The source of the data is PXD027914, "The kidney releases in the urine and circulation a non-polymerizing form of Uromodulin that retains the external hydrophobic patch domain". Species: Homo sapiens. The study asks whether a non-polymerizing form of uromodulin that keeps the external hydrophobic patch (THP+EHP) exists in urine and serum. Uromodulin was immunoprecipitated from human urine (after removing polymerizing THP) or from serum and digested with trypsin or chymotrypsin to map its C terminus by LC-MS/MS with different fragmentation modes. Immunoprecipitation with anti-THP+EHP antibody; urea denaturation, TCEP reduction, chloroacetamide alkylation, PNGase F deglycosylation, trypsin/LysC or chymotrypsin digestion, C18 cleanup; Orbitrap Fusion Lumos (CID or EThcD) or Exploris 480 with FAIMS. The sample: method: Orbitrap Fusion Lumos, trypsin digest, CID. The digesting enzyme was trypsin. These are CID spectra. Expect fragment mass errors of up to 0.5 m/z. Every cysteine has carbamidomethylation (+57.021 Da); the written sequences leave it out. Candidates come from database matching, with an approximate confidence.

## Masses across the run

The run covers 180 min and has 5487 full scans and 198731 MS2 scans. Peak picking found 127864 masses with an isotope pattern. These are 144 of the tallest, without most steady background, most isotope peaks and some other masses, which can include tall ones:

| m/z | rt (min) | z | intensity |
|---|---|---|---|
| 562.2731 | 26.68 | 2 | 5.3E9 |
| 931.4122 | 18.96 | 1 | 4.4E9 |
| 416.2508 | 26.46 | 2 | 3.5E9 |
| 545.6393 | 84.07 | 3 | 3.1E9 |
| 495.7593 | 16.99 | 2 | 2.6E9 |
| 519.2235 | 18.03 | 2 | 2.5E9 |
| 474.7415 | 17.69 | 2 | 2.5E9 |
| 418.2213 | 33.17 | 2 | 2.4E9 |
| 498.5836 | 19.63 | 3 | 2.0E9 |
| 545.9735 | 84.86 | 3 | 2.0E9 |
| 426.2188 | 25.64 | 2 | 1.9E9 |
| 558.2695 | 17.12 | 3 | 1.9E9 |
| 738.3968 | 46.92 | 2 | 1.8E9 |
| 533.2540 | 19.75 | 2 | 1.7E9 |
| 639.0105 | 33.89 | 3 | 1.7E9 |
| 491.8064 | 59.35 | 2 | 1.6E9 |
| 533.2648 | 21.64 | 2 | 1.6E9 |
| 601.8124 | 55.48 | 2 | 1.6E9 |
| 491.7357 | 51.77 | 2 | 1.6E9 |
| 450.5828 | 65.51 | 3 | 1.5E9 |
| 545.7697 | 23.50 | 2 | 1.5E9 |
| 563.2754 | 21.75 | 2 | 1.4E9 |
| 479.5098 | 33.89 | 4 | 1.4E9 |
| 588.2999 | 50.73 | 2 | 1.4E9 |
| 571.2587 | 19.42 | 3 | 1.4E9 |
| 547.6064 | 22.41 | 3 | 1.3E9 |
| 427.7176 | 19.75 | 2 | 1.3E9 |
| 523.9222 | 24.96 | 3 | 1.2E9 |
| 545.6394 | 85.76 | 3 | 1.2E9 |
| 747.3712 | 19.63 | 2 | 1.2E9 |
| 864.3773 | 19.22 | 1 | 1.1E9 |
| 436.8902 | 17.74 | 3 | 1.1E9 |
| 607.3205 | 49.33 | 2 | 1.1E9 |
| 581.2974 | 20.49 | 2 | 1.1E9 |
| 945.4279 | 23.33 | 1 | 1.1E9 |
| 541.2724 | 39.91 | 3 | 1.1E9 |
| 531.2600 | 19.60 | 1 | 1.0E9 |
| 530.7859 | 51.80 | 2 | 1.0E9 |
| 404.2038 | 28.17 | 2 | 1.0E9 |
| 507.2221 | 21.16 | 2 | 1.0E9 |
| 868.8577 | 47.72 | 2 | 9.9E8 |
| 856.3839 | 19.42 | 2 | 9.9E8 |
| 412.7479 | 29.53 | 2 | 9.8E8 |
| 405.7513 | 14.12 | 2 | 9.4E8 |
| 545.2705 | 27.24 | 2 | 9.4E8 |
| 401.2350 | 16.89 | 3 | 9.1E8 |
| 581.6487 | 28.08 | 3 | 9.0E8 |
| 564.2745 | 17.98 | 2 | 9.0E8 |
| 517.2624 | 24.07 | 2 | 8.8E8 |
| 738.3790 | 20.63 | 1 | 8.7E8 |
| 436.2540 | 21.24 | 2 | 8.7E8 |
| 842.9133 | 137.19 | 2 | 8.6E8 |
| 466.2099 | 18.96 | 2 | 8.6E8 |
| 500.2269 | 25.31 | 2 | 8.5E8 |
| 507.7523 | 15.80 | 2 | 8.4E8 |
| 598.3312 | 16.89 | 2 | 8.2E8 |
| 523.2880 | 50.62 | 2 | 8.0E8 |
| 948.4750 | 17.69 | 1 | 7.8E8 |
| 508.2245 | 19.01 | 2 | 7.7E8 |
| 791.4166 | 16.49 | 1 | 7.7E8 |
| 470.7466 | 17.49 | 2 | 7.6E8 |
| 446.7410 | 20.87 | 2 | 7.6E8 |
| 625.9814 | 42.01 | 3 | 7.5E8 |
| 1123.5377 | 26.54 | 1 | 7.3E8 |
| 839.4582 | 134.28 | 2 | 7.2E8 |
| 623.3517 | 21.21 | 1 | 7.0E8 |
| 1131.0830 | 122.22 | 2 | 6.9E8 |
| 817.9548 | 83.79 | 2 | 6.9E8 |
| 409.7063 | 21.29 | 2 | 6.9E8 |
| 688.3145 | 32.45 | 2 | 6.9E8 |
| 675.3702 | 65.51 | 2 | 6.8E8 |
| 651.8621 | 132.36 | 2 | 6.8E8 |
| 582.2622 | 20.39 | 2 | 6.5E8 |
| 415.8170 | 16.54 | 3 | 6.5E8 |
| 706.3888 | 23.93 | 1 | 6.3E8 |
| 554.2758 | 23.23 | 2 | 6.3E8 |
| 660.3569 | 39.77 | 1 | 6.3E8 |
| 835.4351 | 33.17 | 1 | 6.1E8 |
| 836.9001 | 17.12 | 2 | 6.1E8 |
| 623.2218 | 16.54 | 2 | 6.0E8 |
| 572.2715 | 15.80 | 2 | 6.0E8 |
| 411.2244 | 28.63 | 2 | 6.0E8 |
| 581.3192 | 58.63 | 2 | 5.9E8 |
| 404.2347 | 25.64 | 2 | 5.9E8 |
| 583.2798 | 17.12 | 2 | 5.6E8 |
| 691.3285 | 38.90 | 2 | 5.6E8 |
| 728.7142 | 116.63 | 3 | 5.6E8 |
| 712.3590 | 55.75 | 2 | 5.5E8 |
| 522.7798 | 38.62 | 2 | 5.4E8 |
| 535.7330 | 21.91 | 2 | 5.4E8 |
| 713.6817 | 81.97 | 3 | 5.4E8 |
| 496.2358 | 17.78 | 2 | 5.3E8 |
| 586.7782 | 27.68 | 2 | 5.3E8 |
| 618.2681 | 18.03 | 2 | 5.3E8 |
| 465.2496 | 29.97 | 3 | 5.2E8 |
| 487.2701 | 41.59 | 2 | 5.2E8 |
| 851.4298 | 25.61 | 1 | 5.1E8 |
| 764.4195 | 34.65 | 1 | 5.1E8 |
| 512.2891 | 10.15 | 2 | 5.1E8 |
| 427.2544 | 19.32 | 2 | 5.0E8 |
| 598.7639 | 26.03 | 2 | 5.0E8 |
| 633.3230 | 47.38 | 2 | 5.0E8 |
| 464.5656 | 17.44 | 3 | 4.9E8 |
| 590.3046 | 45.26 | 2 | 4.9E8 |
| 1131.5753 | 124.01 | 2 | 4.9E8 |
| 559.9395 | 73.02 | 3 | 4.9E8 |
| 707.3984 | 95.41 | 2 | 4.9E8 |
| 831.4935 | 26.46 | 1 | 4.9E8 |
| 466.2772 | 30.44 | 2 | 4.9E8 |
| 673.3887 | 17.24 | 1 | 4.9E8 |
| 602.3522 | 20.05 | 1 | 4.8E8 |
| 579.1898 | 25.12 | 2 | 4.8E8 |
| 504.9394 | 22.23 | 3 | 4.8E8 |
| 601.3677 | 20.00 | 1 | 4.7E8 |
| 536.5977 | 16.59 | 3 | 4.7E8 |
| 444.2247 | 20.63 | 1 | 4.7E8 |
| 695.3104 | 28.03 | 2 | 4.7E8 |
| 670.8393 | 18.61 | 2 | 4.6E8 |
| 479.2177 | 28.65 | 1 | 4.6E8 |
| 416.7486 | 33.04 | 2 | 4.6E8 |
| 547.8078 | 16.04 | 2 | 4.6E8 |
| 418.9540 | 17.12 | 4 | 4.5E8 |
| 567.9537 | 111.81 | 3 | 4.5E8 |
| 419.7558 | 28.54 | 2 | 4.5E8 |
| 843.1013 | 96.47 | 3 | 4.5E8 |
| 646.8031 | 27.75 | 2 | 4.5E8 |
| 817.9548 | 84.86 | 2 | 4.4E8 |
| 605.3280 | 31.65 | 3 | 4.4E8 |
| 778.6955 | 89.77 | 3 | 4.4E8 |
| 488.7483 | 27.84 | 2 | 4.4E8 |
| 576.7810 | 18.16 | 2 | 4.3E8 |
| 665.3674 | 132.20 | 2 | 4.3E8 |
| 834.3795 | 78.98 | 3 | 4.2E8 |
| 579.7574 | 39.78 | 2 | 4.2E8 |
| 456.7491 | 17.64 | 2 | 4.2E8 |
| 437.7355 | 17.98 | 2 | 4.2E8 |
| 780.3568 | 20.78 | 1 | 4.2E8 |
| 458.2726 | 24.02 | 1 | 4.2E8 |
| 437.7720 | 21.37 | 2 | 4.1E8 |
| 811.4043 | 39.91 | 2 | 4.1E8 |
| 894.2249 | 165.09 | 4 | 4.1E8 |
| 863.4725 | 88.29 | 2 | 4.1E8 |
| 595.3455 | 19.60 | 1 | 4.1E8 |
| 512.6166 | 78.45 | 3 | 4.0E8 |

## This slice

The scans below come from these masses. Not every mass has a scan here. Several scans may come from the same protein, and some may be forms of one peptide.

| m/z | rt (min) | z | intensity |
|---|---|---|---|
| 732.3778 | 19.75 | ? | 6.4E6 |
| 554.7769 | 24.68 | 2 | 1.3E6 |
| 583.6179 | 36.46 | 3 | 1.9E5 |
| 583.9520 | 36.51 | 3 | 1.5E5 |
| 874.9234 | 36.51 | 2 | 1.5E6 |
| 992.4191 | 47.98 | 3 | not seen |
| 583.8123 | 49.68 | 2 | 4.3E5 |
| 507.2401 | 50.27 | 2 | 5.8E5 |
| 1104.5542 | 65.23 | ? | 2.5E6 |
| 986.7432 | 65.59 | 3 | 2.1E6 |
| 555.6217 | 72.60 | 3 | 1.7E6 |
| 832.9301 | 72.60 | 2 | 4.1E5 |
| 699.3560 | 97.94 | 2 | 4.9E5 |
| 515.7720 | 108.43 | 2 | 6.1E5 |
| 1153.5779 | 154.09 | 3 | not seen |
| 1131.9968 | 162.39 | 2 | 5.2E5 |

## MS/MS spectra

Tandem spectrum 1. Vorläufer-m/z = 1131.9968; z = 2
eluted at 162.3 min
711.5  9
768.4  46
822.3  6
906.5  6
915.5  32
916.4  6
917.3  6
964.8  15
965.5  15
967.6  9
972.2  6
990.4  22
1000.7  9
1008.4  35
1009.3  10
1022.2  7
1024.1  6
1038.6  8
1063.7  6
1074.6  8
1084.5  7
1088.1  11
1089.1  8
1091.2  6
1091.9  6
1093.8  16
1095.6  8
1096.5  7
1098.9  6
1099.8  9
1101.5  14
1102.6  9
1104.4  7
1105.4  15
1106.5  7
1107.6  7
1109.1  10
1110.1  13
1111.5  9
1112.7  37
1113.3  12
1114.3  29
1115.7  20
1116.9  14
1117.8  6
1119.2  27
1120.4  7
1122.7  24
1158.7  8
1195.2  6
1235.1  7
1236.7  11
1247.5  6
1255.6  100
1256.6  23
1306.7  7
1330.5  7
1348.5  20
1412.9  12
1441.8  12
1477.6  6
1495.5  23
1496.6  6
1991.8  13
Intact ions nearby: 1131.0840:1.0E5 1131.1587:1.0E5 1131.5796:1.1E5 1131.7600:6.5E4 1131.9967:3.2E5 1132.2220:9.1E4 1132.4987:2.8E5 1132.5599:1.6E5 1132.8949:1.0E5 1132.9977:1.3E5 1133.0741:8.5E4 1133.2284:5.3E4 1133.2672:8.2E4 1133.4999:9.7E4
Ions assigned:
711.5 y6
768.4 y7
915.5 y8
1101.5 y9
1158.7 y10
1255.6 y11
1441.8 y12
967.6 y16^2
1024.1 y17^2
1074.6 y18^2
822.3 b7
1008.4 b8
1105.4 b9
1348.5 b11
1495.5 b12
1991.8 b17
1084.5 y9-NH3
990.4 b8-H2O
1330.5 b11-H2O
1477.6 b12-H2O
916.4 y8+i
1009.3 b8+i
1102.6 y9+i
1106.5 b9+i
1256.6 y11+i
1496.6 b12+i
Peptide candidates: {"DTLCGDCWPGWFGPWGVPR": 0.99}
From: Tumor necrosis factor receptor superfamily member 19L (RELT, Q969Z4)

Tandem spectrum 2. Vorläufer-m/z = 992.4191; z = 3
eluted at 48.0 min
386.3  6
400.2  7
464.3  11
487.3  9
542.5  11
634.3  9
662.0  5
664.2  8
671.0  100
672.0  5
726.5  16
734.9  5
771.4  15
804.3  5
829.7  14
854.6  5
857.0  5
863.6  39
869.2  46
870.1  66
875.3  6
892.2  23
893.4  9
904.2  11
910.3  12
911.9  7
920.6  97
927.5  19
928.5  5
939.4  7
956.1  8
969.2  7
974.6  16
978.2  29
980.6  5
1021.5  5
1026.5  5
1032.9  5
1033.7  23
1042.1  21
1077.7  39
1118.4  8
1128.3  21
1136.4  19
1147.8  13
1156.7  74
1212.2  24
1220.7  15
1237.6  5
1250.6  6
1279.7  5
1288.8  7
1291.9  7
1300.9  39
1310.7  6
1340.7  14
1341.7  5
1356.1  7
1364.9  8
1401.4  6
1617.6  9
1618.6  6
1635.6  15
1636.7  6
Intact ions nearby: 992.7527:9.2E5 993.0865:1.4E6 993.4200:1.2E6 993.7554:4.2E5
Ions assigned:
400.2 y4
487.3 y5
634.3 y6
771.4 y7
386.3 y7^2
927.5 y9
464.3 y9^2
1026.5 y10
542.5 y11^2
1340.7 y13
671.0 y13^2
734.9 y14^2
863.6 y16^2
892.2 y17^2
920.6 y18^2
978.2 y19^2
1042.1 y20^2
1077.7 y21^2
1128.3 y22^2
1156.7 y23^2
1220.7 y24^2
1300.9 y25^2
1364.9 y26^2
910.3 y26^3
664.2 b5
1021.5 b9
1136.4 b10
1250.6 b12
1635.6 b15
1288.8 b24^2
854.6 y16-H2O^2
969.2 y19-H2O^2
804.3 b7-H2O
875.3 b8-H2O
1118.4 b10-H2O
1617.6 b15-H2O
1279.7 b24-H2O^2
928.5 y9+i
1341.7 y13+i
1636.7 b15+i
Peptide candidates: {"CSQCQGTAQDGGPCQPCGVGVHFSPGAR": 0.99}
From: Ephrin type-A receptor 1 (EPHA1, P21709)

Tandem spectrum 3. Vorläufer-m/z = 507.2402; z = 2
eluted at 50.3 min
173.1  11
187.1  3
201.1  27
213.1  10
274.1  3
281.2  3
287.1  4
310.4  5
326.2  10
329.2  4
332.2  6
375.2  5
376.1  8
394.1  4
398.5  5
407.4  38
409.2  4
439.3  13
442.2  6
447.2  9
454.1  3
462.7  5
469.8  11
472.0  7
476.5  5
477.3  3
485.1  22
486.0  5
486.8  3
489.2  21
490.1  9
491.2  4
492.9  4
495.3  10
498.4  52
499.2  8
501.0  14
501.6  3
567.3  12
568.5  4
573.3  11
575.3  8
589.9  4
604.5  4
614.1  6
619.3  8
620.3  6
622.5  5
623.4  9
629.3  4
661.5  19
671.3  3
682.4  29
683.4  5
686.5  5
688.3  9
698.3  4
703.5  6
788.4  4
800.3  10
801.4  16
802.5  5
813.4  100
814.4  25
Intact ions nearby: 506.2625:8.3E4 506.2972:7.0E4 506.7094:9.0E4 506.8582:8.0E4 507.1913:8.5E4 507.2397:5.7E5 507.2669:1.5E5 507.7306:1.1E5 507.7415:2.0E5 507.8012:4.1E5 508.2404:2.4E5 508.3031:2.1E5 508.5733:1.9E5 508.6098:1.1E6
Ions assigned:
213.1 y2
326.2 y3
439.3 y4
567.3 y5
682.4 y6
813.4 y7
407.4 y7^2
201.1 b2
332.2 b3
447.2 b4
575.3 b5
688.3 b6
801.4 b7
469.8 b8^2
671.3 b6-NH3
173.1 a2
498.4 parent-H2O^2
568.5 y5+i
683.4 y6+i
802.5 b7+i
814.4 y7+i
Peptide candidates: {"AEMDQILHG": 0.99}
From: Argininosuccinate lyase (ASL, P04424)

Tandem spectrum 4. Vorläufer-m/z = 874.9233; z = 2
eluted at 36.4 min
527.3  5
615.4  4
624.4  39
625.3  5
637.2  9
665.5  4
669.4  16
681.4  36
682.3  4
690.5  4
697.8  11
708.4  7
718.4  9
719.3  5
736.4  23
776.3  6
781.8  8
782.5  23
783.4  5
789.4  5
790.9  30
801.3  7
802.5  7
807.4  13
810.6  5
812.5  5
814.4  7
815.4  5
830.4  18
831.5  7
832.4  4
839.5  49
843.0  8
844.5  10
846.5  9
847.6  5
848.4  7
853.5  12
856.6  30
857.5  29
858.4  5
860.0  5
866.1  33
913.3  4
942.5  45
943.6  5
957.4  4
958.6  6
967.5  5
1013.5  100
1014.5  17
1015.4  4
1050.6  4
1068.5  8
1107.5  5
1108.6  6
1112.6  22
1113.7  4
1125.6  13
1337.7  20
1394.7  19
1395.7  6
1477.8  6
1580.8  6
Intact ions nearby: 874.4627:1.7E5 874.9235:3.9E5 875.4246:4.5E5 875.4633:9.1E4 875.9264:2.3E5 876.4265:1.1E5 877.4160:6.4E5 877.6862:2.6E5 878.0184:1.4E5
Ions assigned:
527.3 y5
624.4 y6
681.4 y7
782.5 y8
942.5 y9
1013.5 y10
1112.6 y11
1337.7 y13
669.4 y13^2
1394.7 y14
697.8 y14^2
1580.8 y16
790.9 y16^2
839.5 y17^2
637.2 b7
736.4 b8
807.4 b9
967.5 b10
1068.5 b11
1125.6 b12
1477.8 b16
830.4 y17-H2O^2
718.4 b8-H2O
789.4 b9-H2O
1050.6 b11-H2O
1107.5 b12-H2O
1108.6 b12-NH3
708.4 a8
866.1 parent-H2O^2
625.3 y6+i
682.3 y7+i
783.4 y8+i
943.6 y9+i
1014.5 y10+i
1113.7 y11+i
1395.7 y14+i
Peptide candidates: {"APGEGPQVACTGPPSAPR": 0.99}
From: Ephrin type-A receptor 1 (EPHA1, P21709)

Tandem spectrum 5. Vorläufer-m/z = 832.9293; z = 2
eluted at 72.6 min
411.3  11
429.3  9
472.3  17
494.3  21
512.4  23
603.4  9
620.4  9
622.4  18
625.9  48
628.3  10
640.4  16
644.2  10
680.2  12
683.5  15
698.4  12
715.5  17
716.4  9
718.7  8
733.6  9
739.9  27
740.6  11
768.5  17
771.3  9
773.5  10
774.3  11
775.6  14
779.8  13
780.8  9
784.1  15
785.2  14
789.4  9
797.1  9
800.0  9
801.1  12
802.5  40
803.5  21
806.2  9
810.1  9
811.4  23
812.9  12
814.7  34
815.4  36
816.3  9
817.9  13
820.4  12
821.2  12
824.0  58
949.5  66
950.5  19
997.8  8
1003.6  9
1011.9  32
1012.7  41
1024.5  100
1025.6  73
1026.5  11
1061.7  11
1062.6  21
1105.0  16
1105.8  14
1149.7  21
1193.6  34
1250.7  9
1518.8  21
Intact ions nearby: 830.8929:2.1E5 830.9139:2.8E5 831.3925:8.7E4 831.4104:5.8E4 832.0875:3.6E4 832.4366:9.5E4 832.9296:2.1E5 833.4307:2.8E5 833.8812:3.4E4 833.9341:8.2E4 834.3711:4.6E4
Ions assigned:
472.3 y4
628.3 y5
715.5 y6
802.5 y7
949.5 y8
1062.6 y9
1149.7 y10
1250.7 y11
625.9 y11^2
683.5 y12^2
603.4 b6
1193.6 b11
1518.8 b14
698.4 b7-H2O or y6-NH3
824.0 parent-H2O^2
803.5 y7+i
Peptide candidates: {"GELN[Deamidated]TSIFSSRPIDK": 0.99}
From: Prenylcysteine oxidase 1 (PCYOX1, Q9UHG3)

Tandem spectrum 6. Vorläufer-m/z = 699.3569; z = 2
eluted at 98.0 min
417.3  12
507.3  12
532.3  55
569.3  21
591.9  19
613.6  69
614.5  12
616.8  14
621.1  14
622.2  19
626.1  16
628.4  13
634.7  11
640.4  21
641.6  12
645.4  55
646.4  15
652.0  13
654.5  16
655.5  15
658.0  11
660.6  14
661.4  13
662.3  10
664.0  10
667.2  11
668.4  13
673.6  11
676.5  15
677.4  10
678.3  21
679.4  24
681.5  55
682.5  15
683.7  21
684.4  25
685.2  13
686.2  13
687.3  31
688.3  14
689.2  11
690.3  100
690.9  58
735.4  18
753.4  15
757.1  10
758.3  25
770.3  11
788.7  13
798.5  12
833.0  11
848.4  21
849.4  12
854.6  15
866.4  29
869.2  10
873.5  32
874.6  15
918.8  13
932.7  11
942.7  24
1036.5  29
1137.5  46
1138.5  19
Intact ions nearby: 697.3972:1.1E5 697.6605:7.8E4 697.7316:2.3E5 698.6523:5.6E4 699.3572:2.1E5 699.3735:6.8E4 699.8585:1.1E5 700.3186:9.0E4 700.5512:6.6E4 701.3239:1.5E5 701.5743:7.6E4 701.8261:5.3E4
Ions assigned:
417.3 y3
532.3 y4
645.4 y5
758.3 y6
873.5 y7
1036.5 y8
1137.5 y9
640.4 b5
753.4 b6
866.4 b7
507.3 b4-H2O
622.2 b5-H2O
735.4 b6-H2O
848.4 b7-H2O
690.3 parent-H2O^2
646.4 y5+i
849.4 b7-H2O+i
874.6 y7+i
1138.5 y9+i
Peptide candidates: {"FLTYDILDQNR": 0.99}
From: Glutathione S-transferase Mu 3 (GSTM3, P21266)

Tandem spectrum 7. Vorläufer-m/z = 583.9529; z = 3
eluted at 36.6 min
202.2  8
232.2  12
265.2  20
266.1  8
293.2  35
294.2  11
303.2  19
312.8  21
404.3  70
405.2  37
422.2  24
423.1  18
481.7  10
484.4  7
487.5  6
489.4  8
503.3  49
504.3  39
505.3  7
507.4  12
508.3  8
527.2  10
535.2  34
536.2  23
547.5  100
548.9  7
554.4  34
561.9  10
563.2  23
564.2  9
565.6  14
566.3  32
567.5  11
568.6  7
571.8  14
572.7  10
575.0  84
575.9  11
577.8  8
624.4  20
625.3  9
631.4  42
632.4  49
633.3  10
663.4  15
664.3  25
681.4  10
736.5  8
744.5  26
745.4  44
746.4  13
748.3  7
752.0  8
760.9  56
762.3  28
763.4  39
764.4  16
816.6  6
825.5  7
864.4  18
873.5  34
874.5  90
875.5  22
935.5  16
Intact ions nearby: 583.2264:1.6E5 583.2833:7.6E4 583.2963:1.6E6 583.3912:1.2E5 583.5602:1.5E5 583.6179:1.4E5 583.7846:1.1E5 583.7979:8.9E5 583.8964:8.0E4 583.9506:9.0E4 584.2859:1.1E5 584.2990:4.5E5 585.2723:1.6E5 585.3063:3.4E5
Ions assigned:
527.2 y5
624.4 y6
312.8 y6^2
681.4 y7
507.4 y10^2
762.3 y15^2
736.5 b8
404.3 b9^2
484.4 b10^2
535.2 b11^2
563.2 b12^2
663.4 y7-H2O
664.3 y7-NH3
554.4 b12-H2O^2
577.8 parent-H2O^3
625.3 y6+i
Peptide candidates: {"APGEGPQVACTGPPSAPR via the M+1 peak": 0.70}
From: Ephrin type-A receptor 1 (EPHA1, P21709), if the peptide is right

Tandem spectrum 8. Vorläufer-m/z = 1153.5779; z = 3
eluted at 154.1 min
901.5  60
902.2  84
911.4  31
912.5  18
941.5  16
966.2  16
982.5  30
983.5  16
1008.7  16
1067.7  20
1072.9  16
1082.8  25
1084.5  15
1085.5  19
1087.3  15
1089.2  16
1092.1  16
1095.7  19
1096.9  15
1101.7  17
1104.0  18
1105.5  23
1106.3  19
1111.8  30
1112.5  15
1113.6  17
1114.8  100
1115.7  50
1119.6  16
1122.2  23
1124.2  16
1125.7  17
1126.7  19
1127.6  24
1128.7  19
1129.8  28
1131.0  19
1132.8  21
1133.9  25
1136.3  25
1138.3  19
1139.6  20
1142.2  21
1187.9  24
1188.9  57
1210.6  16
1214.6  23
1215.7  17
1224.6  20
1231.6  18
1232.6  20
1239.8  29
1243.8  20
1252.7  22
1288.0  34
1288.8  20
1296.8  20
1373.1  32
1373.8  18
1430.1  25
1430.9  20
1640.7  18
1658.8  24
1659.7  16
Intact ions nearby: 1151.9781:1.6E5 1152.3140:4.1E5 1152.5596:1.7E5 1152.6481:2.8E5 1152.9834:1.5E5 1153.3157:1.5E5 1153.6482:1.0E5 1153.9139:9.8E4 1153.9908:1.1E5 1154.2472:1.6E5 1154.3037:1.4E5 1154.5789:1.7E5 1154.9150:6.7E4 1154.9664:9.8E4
Ions assigned:
911.4 y8
982.5 y9
1210.6 y11
901.5 y18^2
1008.7 y20^2
1114.8 y22^2
1288.0 y25^2
1373.1 y27^2
1084.5 b10
1231.6 b11
1214.6 b11-NH3
912.5 y8+i
983.5 y9+i
1215.7 b11-NH3+i
Peptide candidates: {"CPETLNGLAQFPDTLPGPAGLVEVAGTCLPHAR": 0.90}
From: Ephrin type-A receptor 1 (EPHA1, P21709)

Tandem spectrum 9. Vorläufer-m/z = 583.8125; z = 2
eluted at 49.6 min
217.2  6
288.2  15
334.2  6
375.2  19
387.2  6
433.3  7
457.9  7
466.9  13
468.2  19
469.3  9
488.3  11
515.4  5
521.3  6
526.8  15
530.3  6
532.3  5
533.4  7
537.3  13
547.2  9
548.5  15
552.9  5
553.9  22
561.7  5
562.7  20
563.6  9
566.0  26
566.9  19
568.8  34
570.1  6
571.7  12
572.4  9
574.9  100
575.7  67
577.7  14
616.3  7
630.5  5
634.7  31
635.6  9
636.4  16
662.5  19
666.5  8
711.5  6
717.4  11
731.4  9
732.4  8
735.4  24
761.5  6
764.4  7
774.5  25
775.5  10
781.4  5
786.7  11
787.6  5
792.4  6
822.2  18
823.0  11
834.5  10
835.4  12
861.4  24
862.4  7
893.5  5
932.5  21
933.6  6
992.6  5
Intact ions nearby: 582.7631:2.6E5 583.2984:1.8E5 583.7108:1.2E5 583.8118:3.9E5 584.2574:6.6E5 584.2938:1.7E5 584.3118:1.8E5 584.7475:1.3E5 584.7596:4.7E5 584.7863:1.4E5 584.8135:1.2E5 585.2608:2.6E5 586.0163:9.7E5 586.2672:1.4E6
Ions assigned:
288.2 y2
375.2 y3
488.3 y4
616.3 y5
717.4 y6
774.5 y7
932.5 y9
466.9 y9^2
792.4 b8
992.6 b10
217.2 b2-H2O
764.4 a8
861.4 y8 or b9-H2O
574.9 parent-H2O^2
775.5 y7+i
933.6 y9+i
Peptide candidates: {"FSASGTQLSLR": 0.99}
From: Ephrin type-A receptor 1 (EPHA1, P21709)

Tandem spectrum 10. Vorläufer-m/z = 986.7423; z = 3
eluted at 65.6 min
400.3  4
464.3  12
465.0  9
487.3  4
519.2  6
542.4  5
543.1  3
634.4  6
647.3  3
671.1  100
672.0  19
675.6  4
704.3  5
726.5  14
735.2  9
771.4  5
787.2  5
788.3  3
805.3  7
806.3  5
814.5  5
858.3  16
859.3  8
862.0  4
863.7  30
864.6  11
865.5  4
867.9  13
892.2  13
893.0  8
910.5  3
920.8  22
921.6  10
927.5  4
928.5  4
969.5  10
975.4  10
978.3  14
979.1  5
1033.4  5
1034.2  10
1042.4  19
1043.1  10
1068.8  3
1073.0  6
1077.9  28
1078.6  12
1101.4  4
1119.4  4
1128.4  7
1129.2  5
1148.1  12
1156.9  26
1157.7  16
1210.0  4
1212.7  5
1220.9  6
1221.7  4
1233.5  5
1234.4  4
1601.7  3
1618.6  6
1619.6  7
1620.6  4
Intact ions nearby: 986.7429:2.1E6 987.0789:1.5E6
Relative to scan 2, this peptide measures about 17.03 Da lighter. Recurring here: scan 2's y14^2, y16^2, y17^2, y18^2, y19^2, y20^2, y21^2 and y23^2. Shifted by that mass: scan 2's b5 to 647.3, b10 to 1119.4, b12 to 1233.5, b15 to 1618.6.
Ions assigned:
400.3 y4
487.3 y5
634.4 y6
771.4 y7
927.5 y9
464.3 y9^2
542.4 y11^2
671.1 y13^2
735.2 y14^2
863.7 y16^2
892.2 y17^2
920.8 y18^2
978.3 y19^2
1042.4 y20^2
1077.9 y21^2
1156.9 y23^2
519.2 b4
647.3 b5
704.3 b6
805.3 b7
1119.4 b10
1233.5 b12
1618.6 b15
910.5 y9-NH3
787.2 b7-H2O
1101.4 b10-H2O
858.3 b16^2 or b8-H2O
1234.4 b12+i
Peptide candidates: {"CSQ[Ammonia-loss]CQGTAQDGGPCQPCGVGVHFSPGAR": 0.55, "CSQCQ[Ammonia-loss]GTAQDGGPCQPCGVGVHFSPGAR": 0.15}
From: Ephrin type-A receptor 1 (EPHA1, P21709), if the peptide is right

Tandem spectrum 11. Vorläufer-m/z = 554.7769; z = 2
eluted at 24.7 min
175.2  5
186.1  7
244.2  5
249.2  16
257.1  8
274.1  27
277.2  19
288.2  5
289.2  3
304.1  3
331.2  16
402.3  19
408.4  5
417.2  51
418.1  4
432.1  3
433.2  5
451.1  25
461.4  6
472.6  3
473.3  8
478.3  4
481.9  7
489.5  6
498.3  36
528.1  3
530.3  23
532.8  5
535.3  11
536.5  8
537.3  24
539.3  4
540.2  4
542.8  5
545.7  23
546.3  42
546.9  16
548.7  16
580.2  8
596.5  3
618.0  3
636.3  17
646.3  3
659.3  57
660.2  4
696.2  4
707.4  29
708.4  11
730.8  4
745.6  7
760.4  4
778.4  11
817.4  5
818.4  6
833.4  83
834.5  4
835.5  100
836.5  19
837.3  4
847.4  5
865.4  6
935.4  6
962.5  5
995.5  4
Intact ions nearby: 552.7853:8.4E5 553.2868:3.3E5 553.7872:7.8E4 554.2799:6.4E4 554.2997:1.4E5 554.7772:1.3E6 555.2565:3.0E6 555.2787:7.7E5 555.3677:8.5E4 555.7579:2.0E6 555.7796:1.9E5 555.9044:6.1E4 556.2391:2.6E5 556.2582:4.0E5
Ions assigned:
244.2 y2
331.2 y3
478.3 y4
535.3 y5
636.3 y6
707.4 y7
835.5 y8
995.5 y9
498.3 y9^2
274.1 b2
402.3 b3
473.3 b4
778.4 b7
865.4 b8
962.5 b9
461.4 y4-NH3
817.4 y8-H2O
818.4 y8-NH3
760.4 b7-H2O
847.4 b8-H2O
545.7 parent-H2O^2
708.4 y7+i
836.5 y8+i
Peptide candidates: {"ICQATGFSPK": 0.99}

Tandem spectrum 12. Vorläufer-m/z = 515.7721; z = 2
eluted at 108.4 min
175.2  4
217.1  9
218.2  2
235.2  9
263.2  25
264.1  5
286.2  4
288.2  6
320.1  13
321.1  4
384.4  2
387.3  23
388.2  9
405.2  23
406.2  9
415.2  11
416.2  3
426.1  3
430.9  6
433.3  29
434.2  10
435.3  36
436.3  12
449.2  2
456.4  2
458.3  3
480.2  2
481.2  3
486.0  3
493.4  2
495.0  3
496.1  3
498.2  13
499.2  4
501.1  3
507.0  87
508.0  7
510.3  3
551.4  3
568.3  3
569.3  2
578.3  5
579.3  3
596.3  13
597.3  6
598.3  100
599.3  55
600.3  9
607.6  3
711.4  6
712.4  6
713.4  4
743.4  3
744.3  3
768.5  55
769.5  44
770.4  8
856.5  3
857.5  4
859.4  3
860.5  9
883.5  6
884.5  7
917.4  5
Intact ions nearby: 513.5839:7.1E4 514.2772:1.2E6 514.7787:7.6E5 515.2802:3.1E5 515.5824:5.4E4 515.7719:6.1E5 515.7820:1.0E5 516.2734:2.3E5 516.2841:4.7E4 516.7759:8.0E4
Ions assigned:
175.2 y1
288.2 y2
435.3 y3
598.3 y4
711.4 y5
768.5 y6
883.5 y7
263.2 b2
320.1 b3
433.3 b4
596.3 b5
743.4 b6
856.5 b7
415.2 b4-H2O
578.3 b5-H2O
235.2 a2
405.2 a4
568.3 a5
507.0 parent-H2O^2
416.2 b4-H2O+i
434.2 b4+i
436.3 y3+i
597.3 b5+i
Peptide candidates: {"FDGLYFLR": 0.99}
From: Intelectin-1 (ITLN1, Q8WWA0)

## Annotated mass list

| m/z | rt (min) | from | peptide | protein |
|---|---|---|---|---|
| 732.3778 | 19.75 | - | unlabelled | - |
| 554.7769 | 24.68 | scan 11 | ICQATGFSPK | - |
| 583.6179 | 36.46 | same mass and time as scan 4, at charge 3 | APGEGPQVACTGPPSAPR | EPHA1 |
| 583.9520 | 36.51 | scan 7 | APGEGPQVACTGPPSAPR via the M+1 peak (uncertain) | EPHA1, if the peptide is right |
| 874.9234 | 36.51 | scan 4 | APGEGPQVACTGPPSAPR | EPHA1 |
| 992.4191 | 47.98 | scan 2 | CSQCQGTAQDGGPCQPCGVGVHFSPGAR | EPHA1 |
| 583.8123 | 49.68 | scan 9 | FSASGTQLSLR | EPHA1 |
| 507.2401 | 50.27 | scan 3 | AEMDQILHG | ASL |
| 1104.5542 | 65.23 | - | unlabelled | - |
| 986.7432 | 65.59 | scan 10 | CSQ[Ammonia-loss]CQGTAQDGGPCQPCGVGVHFSPGAR (uncertain) | EPHA1, if the peptide is right |
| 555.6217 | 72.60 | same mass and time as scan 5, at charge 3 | GELN[Deamidated]TSIFSSRPIDK | PCYOX1 |
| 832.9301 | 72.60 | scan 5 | GELN[Deamidated]TSIFSSRPIDK | PCYOX1 |
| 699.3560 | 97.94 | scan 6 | FLTYDILDQNR | GSTM3 |
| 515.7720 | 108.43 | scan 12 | FDGLYFLR | ITLN1 |
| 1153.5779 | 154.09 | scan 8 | CPETLNGLAQFPDTLPGPAGLVEVAGTCLPHAR | EPHA1 |
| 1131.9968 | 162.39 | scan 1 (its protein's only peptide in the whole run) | DTLCGDCWPGWFGPWGVPR | RELT (rests on one peptide) |

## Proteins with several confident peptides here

- Scans 2, 4, 8 and 9: 4 peptides of Ephrin type-A receptor 1 (EPHA1, P21709). These scans cover residues 204-236, 320-337, 341-351 and 370-397 of its 976 residues. Scans 7 and 10 may belong here too.